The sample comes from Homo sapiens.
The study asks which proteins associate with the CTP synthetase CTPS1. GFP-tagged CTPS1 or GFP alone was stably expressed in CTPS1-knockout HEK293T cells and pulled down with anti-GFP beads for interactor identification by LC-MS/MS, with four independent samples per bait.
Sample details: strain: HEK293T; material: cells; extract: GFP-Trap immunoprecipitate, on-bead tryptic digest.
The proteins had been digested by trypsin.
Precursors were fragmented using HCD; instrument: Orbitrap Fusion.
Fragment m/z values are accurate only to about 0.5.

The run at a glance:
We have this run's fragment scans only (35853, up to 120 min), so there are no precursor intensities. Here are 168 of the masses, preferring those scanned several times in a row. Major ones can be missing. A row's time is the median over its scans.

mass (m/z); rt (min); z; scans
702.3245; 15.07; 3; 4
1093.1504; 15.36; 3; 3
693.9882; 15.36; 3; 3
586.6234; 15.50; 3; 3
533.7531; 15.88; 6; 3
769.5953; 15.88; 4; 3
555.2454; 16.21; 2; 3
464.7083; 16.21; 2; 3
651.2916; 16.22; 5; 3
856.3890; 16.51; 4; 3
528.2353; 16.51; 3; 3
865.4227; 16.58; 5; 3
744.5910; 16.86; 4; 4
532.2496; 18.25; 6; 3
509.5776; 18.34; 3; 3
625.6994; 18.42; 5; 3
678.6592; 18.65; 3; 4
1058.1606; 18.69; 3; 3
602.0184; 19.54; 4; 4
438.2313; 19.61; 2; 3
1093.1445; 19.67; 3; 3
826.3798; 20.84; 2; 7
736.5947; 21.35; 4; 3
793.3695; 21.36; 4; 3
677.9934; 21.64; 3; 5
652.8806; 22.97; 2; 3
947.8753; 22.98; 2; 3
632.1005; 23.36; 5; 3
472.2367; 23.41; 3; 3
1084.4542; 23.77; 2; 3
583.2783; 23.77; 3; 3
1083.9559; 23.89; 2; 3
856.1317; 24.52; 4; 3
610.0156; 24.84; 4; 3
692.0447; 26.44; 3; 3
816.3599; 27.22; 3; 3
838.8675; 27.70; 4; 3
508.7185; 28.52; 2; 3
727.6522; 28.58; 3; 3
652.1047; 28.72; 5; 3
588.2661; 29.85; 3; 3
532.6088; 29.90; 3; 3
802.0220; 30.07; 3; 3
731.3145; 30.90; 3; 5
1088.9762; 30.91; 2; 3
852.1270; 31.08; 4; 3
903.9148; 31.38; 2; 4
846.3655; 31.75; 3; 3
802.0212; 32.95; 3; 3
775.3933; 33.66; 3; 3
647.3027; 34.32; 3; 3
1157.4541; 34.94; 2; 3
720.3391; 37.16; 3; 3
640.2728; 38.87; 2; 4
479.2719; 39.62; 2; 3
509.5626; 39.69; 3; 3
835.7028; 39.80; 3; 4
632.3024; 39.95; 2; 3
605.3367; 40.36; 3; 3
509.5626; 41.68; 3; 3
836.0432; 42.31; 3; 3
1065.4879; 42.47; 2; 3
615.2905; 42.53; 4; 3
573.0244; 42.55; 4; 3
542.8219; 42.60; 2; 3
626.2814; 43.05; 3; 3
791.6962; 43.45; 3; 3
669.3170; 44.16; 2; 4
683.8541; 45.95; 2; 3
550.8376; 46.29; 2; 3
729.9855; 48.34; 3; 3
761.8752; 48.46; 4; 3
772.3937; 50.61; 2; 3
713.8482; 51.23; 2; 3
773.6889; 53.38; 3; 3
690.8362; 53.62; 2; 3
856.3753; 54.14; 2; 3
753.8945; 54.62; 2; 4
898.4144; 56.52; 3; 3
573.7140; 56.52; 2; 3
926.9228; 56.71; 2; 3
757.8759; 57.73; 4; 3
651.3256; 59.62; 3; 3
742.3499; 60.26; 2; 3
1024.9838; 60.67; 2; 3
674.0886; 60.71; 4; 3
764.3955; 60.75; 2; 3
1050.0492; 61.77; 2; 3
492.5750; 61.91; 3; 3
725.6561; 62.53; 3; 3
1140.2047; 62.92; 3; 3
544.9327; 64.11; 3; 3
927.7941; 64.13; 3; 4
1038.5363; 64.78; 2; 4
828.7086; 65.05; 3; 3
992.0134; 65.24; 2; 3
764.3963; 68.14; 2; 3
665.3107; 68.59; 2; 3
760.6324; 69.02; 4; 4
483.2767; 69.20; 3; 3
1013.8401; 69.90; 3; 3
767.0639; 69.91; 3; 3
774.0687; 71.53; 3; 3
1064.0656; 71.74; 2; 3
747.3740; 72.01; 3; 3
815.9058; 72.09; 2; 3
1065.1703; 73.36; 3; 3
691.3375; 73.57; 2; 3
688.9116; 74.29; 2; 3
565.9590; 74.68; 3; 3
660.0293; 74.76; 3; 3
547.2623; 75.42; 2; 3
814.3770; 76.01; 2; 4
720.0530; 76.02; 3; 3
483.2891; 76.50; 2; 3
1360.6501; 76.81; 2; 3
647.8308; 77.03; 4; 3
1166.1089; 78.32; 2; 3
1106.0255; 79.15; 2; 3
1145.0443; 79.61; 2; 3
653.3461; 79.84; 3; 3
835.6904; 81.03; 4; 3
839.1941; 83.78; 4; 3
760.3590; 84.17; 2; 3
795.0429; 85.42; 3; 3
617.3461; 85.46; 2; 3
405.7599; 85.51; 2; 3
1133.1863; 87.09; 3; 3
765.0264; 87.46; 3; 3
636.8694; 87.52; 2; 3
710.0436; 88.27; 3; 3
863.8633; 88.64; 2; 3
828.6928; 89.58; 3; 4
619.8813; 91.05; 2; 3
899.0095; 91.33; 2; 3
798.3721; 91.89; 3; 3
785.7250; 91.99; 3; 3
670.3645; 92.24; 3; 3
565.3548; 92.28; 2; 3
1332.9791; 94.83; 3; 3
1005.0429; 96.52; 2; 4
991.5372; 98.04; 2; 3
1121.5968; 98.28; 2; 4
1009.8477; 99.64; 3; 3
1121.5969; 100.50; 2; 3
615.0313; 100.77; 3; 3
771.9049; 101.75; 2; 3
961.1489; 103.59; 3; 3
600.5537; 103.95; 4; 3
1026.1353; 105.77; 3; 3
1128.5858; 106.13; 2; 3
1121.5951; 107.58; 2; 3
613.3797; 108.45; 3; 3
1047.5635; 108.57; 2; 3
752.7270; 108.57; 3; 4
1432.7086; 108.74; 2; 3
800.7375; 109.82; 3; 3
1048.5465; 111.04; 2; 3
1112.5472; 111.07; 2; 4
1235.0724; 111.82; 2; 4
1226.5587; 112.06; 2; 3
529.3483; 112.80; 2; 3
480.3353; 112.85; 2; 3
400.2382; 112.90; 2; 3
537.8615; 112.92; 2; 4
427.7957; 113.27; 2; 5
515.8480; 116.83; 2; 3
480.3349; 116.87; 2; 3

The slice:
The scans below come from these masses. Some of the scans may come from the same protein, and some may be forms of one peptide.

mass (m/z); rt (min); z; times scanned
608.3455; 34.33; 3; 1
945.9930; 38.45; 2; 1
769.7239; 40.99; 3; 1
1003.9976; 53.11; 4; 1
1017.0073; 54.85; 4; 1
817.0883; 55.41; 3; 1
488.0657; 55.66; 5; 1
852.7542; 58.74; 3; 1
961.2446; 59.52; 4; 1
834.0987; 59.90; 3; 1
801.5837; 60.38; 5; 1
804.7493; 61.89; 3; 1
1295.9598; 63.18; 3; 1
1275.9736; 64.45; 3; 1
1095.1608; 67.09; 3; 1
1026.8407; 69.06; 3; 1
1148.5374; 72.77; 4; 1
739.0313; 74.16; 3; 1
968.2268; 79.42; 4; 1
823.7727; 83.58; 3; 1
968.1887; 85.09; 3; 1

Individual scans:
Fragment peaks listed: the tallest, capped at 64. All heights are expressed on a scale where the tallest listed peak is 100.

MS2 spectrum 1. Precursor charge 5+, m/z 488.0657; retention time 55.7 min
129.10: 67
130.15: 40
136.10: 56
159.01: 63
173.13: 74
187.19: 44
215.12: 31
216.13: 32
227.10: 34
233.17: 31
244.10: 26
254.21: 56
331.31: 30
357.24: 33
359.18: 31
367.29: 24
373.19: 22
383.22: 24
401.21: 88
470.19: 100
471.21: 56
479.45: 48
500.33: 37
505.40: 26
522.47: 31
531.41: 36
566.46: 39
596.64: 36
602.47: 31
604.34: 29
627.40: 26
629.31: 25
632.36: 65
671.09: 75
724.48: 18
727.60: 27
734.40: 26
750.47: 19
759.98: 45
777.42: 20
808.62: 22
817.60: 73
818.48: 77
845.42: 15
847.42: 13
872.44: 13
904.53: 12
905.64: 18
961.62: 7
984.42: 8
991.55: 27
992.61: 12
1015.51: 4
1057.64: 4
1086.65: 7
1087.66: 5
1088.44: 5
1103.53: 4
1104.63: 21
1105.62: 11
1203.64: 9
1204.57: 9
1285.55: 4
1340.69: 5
Peak assignments:
129.10 → y1-H2O
173.13 → b2
373.19 → a4
383.22 → b4-H2O
401.21 → b4
566.46 → y15^3
602.47 → y11^2
604.34 → y16^3
627.40 → b6
629.31 → y5-H2O
671.09 → y12^2
727.60 → y13^2
734.40 → y6
847.42 → y7
904.53 → y8
905.64 → y16^2
991.55 → y9
992.61 → y9 13C
1086.65 → y10-H2O
1104.63 → y10
1105.62 → y10 13C
1203.64 → y11
1340.69 → y12
Assignment: ATIDPELNEIHVLSGLSKDKEK
ID confidence: near certain

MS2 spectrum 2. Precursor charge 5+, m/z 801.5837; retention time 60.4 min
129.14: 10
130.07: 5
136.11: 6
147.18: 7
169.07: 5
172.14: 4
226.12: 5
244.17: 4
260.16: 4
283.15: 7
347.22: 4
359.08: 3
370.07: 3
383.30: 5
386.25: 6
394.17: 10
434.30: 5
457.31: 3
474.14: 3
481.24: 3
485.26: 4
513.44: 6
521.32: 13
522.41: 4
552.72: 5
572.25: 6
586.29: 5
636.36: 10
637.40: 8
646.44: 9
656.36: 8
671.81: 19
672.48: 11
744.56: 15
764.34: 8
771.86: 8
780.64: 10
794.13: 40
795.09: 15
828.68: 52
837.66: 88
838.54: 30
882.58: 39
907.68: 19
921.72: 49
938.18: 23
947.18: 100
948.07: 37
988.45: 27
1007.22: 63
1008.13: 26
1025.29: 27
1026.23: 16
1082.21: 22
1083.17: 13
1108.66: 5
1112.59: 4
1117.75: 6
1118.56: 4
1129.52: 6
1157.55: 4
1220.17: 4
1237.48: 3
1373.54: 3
Peak assignments:
129.14 → y1-H2O
147.18 → y1
169.07 → b2-H2O
260.16 → y2
283.15 → b3-H2O
347.22 → y3
434.30 → y4
457.31 → b4
521.32 → y5
522.41 → y5 13C
572.25 → b5
636.36 → y6
646.44 → b11^2
656.36 → b6-NH3
671.81 → b19^3
744.56 → b13^2
764.34 → y7
794.13 → b14^2
837.66 → b15^2
882.58 → y16^2
921.72 → b17^2
947.18 → y17^2
988.45 → b9
1007.22 → b19^2
1025.29 → y19^2
1082.21 → y20^2
1108.66 → y21-H2O^2
1237.48 → y11
Assignment: EGNRDTSLDFRPVVSPANGVEGVRVDQDDDQDSSSLK
ID confidence: near certain

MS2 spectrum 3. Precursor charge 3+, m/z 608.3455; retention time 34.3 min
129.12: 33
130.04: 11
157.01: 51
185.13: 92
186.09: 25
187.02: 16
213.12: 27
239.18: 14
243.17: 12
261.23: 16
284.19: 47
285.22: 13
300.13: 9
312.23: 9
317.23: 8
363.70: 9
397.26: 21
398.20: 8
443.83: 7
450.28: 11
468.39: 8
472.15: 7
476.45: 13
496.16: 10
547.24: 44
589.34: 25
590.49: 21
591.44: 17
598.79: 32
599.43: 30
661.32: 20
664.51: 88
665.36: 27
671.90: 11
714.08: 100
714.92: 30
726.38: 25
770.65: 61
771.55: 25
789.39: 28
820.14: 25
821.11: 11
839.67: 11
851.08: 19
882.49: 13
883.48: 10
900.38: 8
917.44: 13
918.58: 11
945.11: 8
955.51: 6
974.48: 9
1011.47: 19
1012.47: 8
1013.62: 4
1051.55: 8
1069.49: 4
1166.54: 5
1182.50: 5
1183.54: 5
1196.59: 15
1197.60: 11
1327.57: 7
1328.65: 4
Peak assignments:
129.12 → y1-H2O
157.01 → a2
185.13 → b2
243.17 → y2-H2O
261.23 → y2
284.19 → b3
363.70 → y7^2
397.26 → b4
398.20 → b4 13C
450.28 → b14^3
468.39 → a5
476.45 → y14^3
547.24 → y16^3
589.34 → y6
598.79 → y12^2
664.51 → y13^2
714.08 → y14^2
726.38 → y7
770.65 → y15^2
820.14 → y16^2
882.49 → y9
1011.47 → y10
1012.47 → y10 13C
1196.59 → y12
1197.60 → y12 13C
1327.57 → y13
1328.65 → y13 13C
Assignment: ALVIVMGKEGVHGGTLNK
ID confidence: near certain

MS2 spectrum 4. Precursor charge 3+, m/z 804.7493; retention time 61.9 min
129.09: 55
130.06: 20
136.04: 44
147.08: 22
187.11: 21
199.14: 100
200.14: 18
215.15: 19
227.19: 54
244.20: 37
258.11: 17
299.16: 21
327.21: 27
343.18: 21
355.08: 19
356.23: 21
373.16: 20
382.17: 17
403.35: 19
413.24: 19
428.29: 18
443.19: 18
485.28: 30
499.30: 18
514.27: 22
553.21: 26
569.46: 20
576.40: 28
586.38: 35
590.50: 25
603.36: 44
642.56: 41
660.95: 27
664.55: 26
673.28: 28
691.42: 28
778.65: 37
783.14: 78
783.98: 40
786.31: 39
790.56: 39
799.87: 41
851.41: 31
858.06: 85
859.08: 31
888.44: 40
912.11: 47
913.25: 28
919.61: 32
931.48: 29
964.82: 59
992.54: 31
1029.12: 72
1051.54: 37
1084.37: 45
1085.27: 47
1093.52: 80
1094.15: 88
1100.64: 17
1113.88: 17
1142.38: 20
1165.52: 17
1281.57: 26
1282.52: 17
Peak assignments:
129.09 → y1-H2O
136.04 → imm Y
147.08 → y1
187.11 → y2-NH3
199.14 → a2
227.19 → b2
258.11 → y3-NH3
356.23 → b3
403.35 → y4
485.28 → b4
603.36 → y6
858.06 → y16^2
888.44 → y9
964.82 → y18^2
1029.12 → y19^2
1051.54 → y10
1093.52 → y20^2
1281.57 → y12
1282.52 → y12 13C
Assignment: LLEENVSAFKTEYDAVAEKAGK
ID confidence: near certain

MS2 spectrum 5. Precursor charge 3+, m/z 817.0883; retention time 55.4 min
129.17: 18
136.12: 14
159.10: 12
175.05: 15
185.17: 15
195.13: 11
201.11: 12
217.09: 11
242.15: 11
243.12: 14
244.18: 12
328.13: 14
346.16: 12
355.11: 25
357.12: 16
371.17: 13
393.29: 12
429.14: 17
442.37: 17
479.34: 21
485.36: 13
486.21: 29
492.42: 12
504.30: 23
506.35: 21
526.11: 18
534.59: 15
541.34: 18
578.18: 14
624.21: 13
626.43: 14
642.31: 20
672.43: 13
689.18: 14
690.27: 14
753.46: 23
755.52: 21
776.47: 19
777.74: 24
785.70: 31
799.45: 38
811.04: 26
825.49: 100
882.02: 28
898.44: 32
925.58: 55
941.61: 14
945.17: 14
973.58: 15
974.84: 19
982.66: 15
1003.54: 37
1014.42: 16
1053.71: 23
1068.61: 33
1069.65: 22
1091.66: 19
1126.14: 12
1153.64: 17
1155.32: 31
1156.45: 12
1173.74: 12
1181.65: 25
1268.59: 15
Peak assignments:
129.17 → y1-H2O
159.10 → imm W
217.09 → y2-NH3
442.37 → b3 or b7^2
506.35 → y6
541.34 → b4
578.18 → y12^2
642.31 → b5
755.52 → b6 or y15^2
776.47 → b13^2
898.44 → y10
1068.61 → b9
1069.65 → b9 13C
1153.64 → a10
1155.32 → y12
1156.45 → y12 13C
1181.65 → b10
1268.59 → y13
Assignment: WRVVTLQGQIIEQSGTM(ox)TGGGSK
ID confidence: near certain

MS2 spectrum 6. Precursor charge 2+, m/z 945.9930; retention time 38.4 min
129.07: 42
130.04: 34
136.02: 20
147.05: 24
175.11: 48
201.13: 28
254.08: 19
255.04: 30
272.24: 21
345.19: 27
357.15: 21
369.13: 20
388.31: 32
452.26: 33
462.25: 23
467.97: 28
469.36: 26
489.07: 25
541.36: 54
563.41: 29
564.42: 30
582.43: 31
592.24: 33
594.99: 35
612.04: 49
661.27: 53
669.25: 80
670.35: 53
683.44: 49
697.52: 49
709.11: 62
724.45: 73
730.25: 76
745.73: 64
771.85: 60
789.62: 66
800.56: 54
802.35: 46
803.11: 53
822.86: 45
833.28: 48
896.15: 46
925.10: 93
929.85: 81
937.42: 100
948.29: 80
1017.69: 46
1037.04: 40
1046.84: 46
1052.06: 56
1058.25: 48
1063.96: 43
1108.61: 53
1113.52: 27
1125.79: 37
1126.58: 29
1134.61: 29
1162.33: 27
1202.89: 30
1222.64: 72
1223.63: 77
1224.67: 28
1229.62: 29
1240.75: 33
Peak assignments:
175.11 → y1
201.13 → b2
357.15 → a4
541.36 → b5
563.41 → y12^2
612.04 → y13^2
669.25 → b6
730.25 → y7
937.42 → precursor-H2O^2
1017.69 → b10
1125.79 → y12
1222.64 → y13
Assignment: (ac)-ASPSRQPPPGGSGLLQGSR
ID confidence: very likely

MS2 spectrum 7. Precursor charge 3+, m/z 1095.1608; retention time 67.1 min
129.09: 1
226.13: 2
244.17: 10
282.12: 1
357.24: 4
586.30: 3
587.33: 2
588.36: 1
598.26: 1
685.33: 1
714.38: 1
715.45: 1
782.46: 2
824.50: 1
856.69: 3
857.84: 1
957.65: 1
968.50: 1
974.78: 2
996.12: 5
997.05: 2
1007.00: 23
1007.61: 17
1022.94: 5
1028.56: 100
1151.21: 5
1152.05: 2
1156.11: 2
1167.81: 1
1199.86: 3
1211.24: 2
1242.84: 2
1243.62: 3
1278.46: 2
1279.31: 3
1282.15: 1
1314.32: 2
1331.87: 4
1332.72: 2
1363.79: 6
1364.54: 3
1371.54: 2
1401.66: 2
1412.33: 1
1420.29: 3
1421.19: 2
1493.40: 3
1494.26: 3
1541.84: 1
Peak assignments:
244.17 → y2
357.24 → y3
856.69 → y15^2
996.12 → y28^3
1028.56 → y29^3
1199.86 → y21^2
1314.32 → y24^2
1493.40 → y28^2
Assignment: LSPPSSSAASSYSFSDLNSTRGDADM(ox)YDLPK via the M+1 peak
ID confidence: long shot
Close rivals: LSPPSSSAASSYSFSDLN(deam)STRGDADM(ox)YDLPK [long shot]

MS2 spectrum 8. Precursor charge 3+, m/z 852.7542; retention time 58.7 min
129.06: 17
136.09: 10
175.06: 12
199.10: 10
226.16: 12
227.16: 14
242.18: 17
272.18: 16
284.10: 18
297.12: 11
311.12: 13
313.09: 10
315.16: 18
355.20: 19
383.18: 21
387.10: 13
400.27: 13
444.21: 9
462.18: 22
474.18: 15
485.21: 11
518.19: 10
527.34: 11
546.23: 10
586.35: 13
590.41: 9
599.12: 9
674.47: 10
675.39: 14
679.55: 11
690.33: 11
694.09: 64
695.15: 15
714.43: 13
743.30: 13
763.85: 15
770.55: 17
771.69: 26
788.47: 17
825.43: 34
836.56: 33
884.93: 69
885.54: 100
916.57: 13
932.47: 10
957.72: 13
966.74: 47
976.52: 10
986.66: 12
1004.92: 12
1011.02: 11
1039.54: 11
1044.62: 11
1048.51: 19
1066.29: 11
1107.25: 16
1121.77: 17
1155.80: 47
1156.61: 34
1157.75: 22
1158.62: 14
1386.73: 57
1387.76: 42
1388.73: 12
Peak assignments:
136.09 → imm Y
175.06 → y1
272.18 → y2
297.12 → b3-H2O
315.16 → b3
400.27 → y3
444.21 → b4-H2O
462.18 → b4
675.39 → y5
694.09 → y11^2
743.30 → y12^2
770.55 → y6-H2O
788.47 → y6
836.56 → y14^2
884.93 → y15^2 or b15^2
916.57 → y7
932.47 → b16-H2O^2
966.74 → y16^2
1048.51 → y17^2
1121.77 → y18^2
1386.73 → y11
1387.76 → y11 13C
Assignment: NSLM(ox)YYPEGVPDEEQLFKKPR
ID confidence: near certain

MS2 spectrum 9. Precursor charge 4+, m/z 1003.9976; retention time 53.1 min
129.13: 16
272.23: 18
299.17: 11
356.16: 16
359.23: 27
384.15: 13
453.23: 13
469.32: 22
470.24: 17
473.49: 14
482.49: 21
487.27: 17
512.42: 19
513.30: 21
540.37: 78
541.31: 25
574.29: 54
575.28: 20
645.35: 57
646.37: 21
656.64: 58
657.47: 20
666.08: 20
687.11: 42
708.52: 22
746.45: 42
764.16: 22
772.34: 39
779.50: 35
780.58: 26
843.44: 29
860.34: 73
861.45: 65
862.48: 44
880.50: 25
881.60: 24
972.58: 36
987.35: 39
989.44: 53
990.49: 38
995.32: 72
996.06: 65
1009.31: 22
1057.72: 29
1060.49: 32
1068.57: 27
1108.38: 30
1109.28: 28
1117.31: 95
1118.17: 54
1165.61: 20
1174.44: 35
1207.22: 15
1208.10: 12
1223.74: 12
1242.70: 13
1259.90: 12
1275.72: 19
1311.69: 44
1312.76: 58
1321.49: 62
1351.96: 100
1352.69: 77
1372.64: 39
Peak assignments:
272.23 → y2
356.16 → b3
359.23 → y3
469.32 → b4
487.27 → y4
540.37 → b5
541.31 → b5 13C
574.29 → y5
575.28 → y5 13C
645.35 → y6
646.37 → y6 13C
656.64 → b13^2
687.11 → y13^2
708.52 → b7
746.45 → y7
779.50 → b8
843.44 → y8-NH3
860.34 → y8
880.50 → b9
989.44 → y9
990.49 → y9 13C
1060.49 → y10
1068.57 → b11 or y20^2
1117.31 → y21^2
1174.44 → y11 or y22^2
1207.22 → b24^2
1259.90 → y24^2
1275.72 → y12
1311.69 → b13
1321.49 → b26^2
1351.96 → y26^2
1372.64 → y13
Assignment: KLNLAPAATTSNEPSGNNPPTHLSLDPTNAENTASQSPR
ID confidence: near certain

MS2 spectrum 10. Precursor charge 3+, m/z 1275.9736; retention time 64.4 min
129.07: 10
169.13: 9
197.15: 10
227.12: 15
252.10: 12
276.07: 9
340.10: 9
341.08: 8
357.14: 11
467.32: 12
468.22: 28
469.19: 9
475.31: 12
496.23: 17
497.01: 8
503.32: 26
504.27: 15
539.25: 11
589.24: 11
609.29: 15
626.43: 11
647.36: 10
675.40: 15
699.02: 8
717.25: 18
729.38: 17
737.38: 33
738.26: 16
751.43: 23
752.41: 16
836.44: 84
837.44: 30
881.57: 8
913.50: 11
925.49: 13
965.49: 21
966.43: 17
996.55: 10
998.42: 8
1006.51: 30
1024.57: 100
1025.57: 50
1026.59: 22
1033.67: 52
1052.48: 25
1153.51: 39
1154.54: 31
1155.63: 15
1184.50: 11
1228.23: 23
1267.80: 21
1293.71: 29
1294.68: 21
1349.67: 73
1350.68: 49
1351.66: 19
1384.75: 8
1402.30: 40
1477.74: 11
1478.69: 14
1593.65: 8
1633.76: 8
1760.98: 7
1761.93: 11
Peak assignments:
252.10 → b5^2
276.07 → y2
475.31 → y4
503.32 → b5
647.36 → b13^2
675.40 → y12^2
729.38 → b7
836.44 → y7
837.44 → y7 13C
925.49 → b9
965.49 → y8
966.43 → y8 13C
996.55 → a10
1006.51 → b10-H2O
1024.57 → b10
1025.57 → b10 13C
1033.67 → y19^2
1052.48 → y9
1153.51 → y10
1154.54 → y10 13C
1293.71 → b13
1294.68 → b13 13C
1349.67 → y12
1350.68 → y12 13C
1477.74 → y13
1760.98 → b17
Assignment: SSVKTPEPVVPTAPELQPSTSTDQPVTSEPTYQATR
ID confidence: very likely

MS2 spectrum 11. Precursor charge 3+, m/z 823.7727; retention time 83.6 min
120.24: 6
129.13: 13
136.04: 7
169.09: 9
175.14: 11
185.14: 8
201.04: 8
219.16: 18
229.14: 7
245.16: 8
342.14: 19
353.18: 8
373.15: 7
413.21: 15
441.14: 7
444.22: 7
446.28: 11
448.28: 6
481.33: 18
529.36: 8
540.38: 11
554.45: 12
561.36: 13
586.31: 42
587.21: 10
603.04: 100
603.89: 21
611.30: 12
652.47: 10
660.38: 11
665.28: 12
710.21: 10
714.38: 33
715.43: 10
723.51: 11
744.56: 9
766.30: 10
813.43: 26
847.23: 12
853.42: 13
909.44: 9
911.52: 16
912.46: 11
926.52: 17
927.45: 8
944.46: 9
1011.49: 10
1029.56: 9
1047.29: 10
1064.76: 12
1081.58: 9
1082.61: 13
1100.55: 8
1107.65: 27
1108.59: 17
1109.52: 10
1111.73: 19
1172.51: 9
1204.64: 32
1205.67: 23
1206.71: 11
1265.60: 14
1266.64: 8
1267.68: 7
Peak assignments:
120.24 → imm F
129.13 → y1-H2O
201.04 → a2
229.14 → b2
245.16 → y2-NH3
342.14 → b3
373.15 → y3-NH3
413.21 → b4
554.45 → y9^2
603.04 → y10^2
665.28 → y5
710.21 → y19^3
853.42 → b16^2
911.52 → y7
912.46 → y7 13C
1064.76 → y19^2
1081.58 → b10
1107.65 → y9
1108.59 → y9 13C
1204.64 → y10
1205.67 → y10 13C
1265.60 → b12
1266.64 → b12 13C
Assignment: (ac)-ADLANEEKPAIAPPVFVFQKDK
ID confidence: very likely

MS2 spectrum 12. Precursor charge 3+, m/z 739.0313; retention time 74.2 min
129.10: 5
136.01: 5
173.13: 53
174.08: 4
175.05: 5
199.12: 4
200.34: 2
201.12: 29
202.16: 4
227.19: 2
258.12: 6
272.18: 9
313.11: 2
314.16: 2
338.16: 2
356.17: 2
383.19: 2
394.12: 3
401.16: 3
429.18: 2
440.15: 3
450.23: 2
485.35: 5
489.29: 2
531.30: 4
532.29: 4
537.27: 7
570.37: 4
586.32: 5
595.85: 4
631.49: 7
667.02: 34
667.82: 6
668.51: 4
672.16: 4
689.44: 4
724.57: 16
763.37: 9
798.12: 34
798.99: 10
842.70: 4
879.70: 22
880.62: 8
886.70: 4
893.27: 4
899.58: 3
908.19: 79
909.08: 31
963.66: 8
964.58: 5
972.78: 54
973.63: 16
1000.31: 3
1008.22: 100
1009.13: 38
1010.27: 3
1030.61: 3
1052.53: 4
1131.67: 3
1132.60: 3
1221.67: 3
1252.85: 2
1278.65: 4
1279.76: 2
Peak assignments:
136.01 → imm Y
173.13 → a2
175.05 → y1
201.12 → b2
272.18 → b3
383.19 → b4-H2O
401.16 → b4
440.15 → b5-H2O
489.29 → y8^2
537.27 → y4
595.85 → y10^2
631.49 → y11^2
667.02 → y12^2
724.57 → y13^2
763.37 → y6
798.12 → y14^2
879.70 → y15^2
908.19 → y16^2
963.66 → y17-H2O^2
972.78 → y17^2
1008.22 → y18^2
Assignment: SLAEGYFDAAGRLTPEFSQR
ID confidence: near certain

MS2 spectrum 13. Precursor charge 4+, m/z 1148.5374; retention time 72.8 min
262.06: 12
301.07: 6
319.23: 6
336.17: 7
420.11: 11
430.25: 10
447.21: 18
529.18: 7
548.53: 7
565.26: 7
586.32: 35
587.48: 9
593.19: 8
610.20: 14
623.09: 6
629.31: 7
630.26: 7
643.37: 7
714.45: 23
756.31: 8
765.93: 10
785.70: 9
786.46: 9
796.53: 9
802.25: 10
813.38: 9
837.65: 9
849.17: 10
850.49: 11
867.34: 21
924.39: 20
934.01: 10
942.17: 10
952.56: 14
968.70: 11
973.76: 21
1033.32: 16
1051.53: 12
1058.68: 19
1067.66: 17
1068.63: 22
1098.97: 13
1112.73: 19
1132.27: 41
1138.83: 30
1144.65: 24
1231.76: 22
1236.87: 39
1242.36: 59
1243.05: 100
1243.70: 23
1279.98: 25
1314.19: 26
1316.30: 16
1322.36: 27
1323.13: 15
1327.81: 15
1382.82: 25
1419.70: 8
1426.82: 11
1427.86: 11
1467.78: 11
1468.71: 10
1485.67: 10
Peak assignments:
262.06 → b2
301.07 → b3-H2O
319.23 → b3
447.21 → b4
593.19 → b5-NH3
610.20 → b5
786.46 → y6
1067.66 → y9
1132.27 → y20^2 or y30-H2O^3
1236.87 → y33-H2O^3
1243.05 → y33^3
1314.19 → y23^2 or b23-H2O^2
1467.78 → y13
1468.71 → y13 13C
Assignment: M(ox)NGQYQQPTDSLNNDNKYSLFAVVNHQ(deam)GTLESGHYTSFIR
ID confidence: long shot
Close rivals: M(ox)NGQYQQ(deam)PTDSLNNDNKYSLFAVVNHQGTLESGHYTSFIR [long shot]; M(ox)NGQYQQPTDSLNNDNKYSLFAVVN(deam)HQGTLESGHYTSFIR [long shot]; M(ox)NGQYQ(deam)QPTDSLNNDNKYSLFAVVNHQGTLESGHYTSFIR [long shot]

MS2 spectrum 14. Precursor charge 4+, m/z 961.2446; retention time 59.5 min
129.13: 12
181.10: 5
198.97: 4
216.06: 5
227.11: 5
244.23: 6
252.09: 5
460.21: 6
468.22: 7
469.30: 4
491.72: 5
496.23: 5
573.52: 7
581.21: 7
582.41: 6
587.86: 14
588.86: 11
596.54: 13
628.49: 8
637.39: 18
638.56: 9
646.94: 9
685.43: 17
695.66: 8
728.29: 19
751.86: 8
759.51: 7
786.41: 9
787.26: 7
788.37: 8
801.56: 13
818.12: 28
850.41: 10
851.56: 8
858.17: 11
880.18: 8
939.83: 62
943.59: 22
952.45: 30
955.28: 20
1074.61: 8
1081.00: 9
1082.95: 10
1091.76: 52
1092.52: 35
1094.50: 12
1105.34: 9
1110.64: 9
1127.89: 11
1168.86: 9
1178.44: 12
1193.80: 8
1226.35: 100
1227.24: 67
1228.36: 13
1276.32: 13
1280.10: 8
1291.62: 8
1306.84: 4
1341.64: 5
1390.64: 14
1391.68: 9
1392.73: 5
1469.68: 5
Peak assignments:
198.97 → b2-NH3
216.06 → b2
244.23 → y2-H2O
460.21 → y4
491.72 → y9^2
685.43 → y6
695.66 → b13^2 or y19^3
728.29 → y20^3
751.86 → y21^3
786.41 → y7
801.56 → y15^2
818.12 → y23^3
858.17 → y16^2
943.59 → b18^2
1074.61 → b10-NH3
1091.76 → y20^2
1110.64 → y10
1226.35 → y23^2
1291.62 → b12
1390.64 → b13
1391.68 → b13 13C
Assignment: TNM(ox)SSVKTPETVVPTAPELQISTSTDQPVTPKPTSR via the M+1 peak
ID confidence: very likely

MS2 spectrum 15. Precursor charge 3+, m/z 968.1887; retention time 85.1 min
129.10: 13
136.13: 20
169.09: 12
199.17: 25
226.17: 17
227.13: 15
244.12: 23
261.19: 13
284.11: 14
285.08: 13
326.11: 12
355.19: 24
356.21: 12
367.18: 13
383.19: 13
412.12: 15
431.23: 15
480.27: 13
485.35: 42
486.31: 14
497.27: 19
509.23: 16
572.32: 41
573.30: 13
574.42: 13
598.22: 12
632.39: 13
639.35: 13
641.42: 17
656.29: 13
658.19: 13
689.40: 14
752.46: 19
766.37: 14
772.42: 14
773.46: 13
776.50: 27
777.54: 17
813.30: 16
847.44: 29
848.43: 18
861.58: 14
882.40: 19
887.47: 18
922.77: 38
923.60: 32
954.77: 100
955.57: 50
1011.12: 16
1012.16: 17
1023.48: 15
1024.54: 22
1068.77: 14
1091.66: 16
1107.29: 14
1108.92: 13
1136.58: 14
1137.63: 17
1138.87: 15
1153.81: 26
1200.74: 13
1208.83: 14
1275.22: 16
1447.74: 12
Peak assignments:
129.10 → y1-H2O
136.13 → imm Y
199.17 → a2
355.19 → b3
431.23 → y3
598.22 → b5
689.40 → b13^2
813.30 → y13^2
882.40 → b8
954.77 → y16^2
1011.12 → y17^2
1023.48 → y8
1136.58 → y9
Assignment: LLQDQGLNIPSVVNFQIISTYKHM(ox)K
ID confidence: very likely

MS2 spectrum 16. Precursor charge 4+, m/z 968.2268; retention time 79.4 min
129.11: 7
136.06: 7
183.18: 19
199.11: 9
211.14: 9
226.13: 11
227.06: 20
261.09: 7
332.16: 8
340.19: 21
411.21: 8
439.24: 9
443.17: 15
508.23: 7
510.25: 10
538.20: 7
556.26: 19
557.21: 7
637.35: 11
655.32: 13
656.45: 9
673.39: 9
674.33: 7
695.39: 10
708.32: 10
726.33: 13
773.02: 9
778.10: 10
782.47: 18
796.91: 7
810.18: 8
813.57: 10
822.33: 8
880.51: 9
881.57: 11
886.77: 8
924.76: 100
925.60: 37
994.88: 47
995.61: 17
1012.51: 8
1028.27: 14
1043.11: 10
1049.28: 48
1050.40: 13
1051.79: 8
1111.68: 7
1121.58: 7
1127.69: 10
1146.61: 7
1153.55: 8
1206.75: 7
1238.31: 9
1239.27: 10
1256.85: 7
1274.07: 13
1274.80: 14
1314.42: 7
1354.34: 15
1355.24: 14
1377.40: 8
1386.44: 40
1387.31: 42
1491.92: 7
Peak assignments:
129.11 → y1-H2O
136.06 → imm Y
199.11 → b2-H2O
443.17 → b4
508.23 → y4-NH3
538.20 → b5-H2O
556.26 → b5
557.21 → b5 13C
637.35 → b6-H2O
655.32 → b6
695.39 → y6
708.32 → b7-H2O
726.33 → b7
778.10 → y15^2
782.47 → y7
796.91 → y23^3
881.57 → y8
924.76 → y27^3
994.88 → y29^3
1049.28 → y30^3
1127.69 → y10
1238.31 → y24^2
1274.07 → y25^2
1386.44 → y27^2
Assignment: DTPELVAYPLPQASSSYMHGGNPSGSVVM(ox)VSGLHQLK
ID confidence: toss-up
Close rivals: DTPELVAYPLPQASSSYM(ox)HGGNPSGSVVMVSGLHQLK [toss-up]

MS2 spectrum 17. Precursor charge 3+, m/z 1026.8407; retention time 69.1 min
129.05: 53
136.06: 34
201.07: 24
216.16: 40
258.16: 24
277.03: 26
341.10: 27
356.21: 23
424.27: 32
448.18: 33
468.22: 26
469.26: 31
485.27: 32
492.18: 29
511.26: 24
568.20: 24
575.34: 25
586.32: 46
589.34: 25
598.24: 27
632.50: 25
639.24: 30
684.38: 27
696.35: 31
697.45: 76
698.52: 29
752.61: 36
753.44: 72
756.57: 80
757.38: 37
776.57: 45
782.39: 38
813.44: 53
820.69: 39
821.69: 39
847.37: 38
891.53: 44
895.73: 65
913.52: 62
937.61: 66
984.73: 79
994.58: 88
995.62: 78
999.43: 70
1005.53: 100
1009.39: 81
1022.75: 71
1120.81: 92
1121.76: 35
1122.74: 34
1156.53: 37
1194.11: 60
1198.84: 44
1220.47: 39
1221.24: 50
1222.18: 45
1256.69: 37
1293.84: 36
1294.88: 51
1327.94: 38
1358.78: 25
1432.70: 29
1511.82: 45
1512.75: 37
Peak assignments:
129.05 → y1-H2O
216.16 → b2
492.18 → b4
639.24 → b5
697.45 → y6
698.52 → y6 13C
756.57 → y15^2
913.52 → y8
984.73 → y9
1120.81 → y22^2
1156.53 → y11
1220.47 → y24^2
1327.94 → y13
1358.78 → y26^2
1432.70 → y27^2
1511.82 → y15
1512.75 → y15 13C
Assignment: SQM(ox)EFSISALSIQEPSNGTAASEPRPLSK
ID confidence: very likely

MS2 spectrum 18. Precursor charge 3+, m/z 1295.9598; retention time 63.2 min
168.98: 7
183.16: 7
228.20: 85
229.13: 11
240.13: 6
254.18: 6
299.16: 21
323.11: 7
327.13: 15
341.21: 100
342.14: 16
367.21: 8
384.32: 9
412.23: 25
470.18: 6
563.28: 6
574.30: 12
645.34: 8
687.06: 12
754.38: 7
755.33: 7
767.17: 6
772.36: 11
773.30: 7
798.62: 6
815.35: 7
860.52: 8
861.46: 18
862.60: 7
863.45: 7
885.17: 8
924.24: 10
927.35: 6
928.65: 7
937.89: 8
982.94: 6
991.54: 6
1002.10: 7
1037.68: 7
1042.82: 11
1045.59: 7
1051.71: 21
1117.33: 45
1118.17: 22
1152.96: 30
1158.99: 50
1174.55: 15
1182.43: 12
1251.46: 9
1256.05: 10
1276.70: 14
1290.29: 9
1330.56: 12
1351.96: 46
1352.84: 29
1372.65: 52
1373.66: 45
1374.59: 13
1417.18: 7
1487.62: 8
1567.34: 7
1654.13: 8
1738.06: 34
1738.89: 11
Peak assignments:
228.20 → b2
254.18 → y2-H2O
341.21 → b3
384.32 → a4
412.23 → b4
470.18 → y4-NH3
563.28 → b6-NH3
574.30 → y5
645.34 → y6
687.06 → y13^2
860.52 → y8
924.24 → b19^2
1042.82 → b21^2
1117.33 → y21^2
1158.99 → y34^3
1174.55 → y11
1182.43 → y35^3
1351.96 → y26^2
1372.65 → y13
1373.66 → y13 13C
1487.62 → y14
1567.34 → y30^2
Assignment: LNLAPAATTSNEPSGNNPPTHLSLDPTNAENTASQSPR via the M+1 peak
ID confidence: toss-up
Close rivals: LNLAPAATTSNEPSGNNPPTHLSLDPTNAEN(deam)TASQSPR [long shot]; LNLAPAATTSNEPSGNN(deam)PPTHLSLDPTNAENTASQSPR [long shot]

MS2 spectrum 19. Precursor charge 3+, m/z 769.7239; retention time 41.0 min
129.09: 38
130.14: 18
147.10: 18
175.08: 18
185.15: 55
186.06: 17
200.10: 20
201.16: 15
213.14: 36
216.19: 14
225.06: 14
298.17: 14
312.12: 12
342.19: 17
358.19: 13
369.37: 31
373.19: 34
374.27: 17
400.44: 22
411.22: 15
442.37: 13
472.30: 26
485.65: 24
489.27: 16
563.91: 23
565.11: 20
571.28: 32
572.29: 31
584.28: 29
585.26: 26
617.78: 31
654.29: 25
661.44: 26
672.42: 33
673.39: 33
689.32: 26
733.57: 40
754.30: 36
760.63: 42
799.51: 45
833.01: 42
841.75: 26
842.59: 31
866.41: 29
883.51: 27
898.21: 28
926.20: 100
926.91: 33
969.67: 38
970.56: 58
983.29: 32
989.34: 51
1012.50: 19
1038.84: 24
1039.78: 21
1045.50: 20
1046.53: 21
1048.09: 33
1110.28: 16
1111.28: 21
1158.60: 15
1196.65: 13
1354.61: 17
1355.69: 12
Peak assignments:
129.09 → y1-H2O
147.10 → y1
185.15 → a2
213.14 → b2
342.19 → b3
442.37 → y7^2
472.30 → y3-NH3
489.27 → y3
617.78 → y17^3
754.30 → y6
841.75 → y15^2
866.41 → y7-NH3
883.51 → y7
926.20 → y17^2
983.29 → y18^2
1012.50 → y8
1196.65 → y10
1354.61 → y12
1355.69 → y12 13C
Assignment: VIENPAEAQSAALEEGHAWRK via the M+1 peak
ID confidence: near certain

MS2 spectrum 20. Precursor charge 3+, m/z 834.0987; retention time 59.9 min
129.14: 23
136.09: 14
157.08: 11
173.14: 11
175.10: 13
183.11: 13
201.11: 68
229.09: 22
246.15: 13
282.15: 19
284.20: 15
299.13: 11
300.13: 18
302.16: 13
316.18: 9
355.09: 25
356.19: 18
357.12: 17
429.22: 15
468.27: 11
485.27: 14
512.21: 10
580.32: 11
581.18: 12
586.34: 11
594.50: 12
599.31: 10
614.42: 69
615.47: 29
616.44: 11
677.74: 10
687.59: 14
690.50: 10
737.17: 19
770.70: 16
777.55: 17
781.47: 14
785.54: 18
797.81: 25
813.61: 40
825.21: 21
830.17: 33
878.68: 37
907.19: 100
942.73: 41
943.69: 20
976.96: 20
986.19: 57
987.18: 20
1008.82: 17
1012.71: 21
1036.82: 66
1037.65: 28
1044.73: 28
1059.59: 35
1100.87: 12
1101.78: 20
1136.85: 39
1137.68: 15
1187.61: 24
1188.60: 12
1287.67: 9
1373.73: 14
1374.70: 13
Peak assignments:
129.14 → y1-H2O
201.11 → a2
229.09 → b2
282.15 → b3-H2O
300.13 → b3
429.22 → b4
512.21 → b5-H2O
586.34 → y18^3
594.50 → y12^2
614.42 → y6
615.47 → y6 13C
687.59 → y14^2
737.17 → y15^2
777.55 → y16-H2O^2
830.17 → y17^2
878.68 → y18^2
907.19 → y19^2
942.73 → y20^2
986.19 → y21^2
1036.82 → y22^2
1059.59 → y11
1136.85 → y24^2
1187.61 → y12
1188.60 → y12 13C
1373.73 → y14
1374.70 → y14 13C
Assignment: EVAETSAGPSVVSVKTDGGDPSGLLK
ID confidence: near certain

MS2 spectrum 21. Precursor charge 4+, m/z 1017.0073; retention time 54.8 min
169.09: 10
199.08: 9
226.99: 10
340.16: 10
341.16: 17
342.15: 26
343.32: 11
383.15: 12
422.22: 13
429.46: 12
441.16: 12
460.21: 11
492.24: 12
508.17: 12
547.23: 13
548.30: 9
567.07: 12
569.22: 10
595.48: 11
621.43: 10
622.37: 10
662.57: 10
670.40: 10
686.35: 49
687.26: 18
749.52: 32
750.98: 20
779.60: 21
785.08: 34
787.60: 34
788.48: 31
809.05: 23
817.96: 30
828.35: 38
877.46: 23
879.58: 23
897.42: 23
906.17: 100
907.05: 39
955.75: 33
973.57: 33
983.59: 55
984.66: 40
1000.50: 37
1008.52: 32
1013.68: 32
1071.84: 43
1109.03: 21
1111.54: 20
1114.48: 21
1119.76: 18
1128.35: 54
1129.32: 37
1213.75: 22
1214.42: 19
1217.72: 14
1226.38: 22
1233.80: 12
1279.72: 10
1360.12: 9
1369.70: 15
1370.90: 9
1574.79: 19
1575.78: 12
Peak assignments:
460.21 → y4
686.35 → y6
687.26 → y6 13C
785.08 → b22^3
787.60 → y7
809.05 → y15^2 or b15-H2O^2
817.96 → b15^2
879.58 → b8
906.17 → y17^2
983.59 → y9
984.66 → y9 13C
1071.84 → b20^2
1111.54 → y10 or y21^2
1128.35 → b21^2
1360.12 → y26^2
Assignment: SRTNM(ox)SSVKNPESTVPIAPELPPSTSTEQPVTPEPTSR
ID confidence: very likely

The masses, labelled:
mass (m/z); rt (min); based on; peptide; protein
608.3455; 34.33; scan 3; ALVIVMGKEGVHGGTLNK; a variant or close relative of PFN2
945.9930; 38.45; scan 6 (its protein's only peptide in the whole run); (ac)-ASPSRQPPPGGSGLLQGSR; LYSMD1 (rests on one peptide)
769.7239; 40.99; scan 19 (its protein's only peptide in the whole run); VIENPAEAQSAALEEGHAWRK via the M+1 peak; GRB10 (rests on one peptide)
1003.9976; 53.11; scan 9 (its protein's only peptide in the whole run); KLNLAPAATTSNEPSGNNPPTHLSLDPTNAENTASQSPR; DAXX (rests on one peptide)
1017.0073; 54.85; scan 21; SRTNM(ox)SSVKNPESTVPIAPELPPSTSTEQPVTPEPTSR; MDC1
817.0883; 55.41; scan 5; WRVVTLQGQIIEQSGTM(ox)TGGGSK; SMC4
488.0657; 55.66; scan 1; ATIDPELNEIHVLSGLSKDKEK; MKLN1
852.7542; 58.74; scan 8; NSLM(ox)YYPEGVPDEEQLFKKPR; ESS2
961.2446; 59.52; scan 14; TNM(ox)SSVKTPETVVPTAPELQISTSTDQPVTPKPTSR via the M+1 peak; MDC1
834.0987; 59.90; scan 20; EVAETSAGPSVVSVKTDGGDPSGLLK; ALAS1
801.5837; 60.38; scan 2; EGNRDTSLDFRPVVSPANGVEGVRVDQDDDQDSSSLK; RNF214
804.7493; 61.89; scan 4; LLEENVSAFKTEYDAVAEKAGK; SMC4
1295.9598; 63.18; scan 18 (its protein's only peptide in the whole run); LNLAPAATTSNEPSGNNPPTHLSLDPTNAENTASQSPR via the M+1 peak (uncertain); DAXX, if the peptide is right (rests on one peptide)
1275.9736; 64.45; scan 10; SSVKTPEPVVPTAPELQPSTSTDQPVTSEPTYQATR; MDC1
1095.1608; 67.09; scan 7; LSPPSSSAASSYSFSDLNSTRGDADM(ox)YDLPK via the M+1 peak (only a guess); EMD, if the peptide is right
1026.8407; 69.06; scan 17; SQM(ox)EFSISALSIQEPSNGTAASEPRPLSK; C1orf198
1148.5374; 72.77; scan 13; M(ox)NGQYQQPTDSLNNDNKYSLFAVVNHQ(deam)GTLESGHYTSFIR (only a guess); USP22, if the peptide is right
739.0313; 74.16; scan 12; SLAEGYFDAAGRLTPEFSQR; LANCL1
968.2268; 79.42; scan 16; DTPELVAYPLPQASSSYMHGGNPSGSVVM(ox)VSGLHQLK (site uncertain); HNRNPLL
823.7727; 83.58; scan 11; (ac)-ADLANEEKPAIAPPVFVFQKDK; RANBP3
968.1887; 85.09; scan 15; LLQDQGLNIPSVVNFQIISTYKHM(ox)K; ZC3HAV1L

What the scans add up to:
- Scans 4 and 5: 2 peptides of Structural maintenance of chromosomes protein 4 (SMC4, Q9NTJ3). These scans cover residues 735-757 and 858-879 of its 1288 residues.
- Scans 10, 14 and 21: 3 peptides of Mediator of DNA damage checkpoint protein 1 (MDC1, Q14676). These scans cover residues 1235-1270, 1314-1349 and 1353-1390 of its 2089 residues.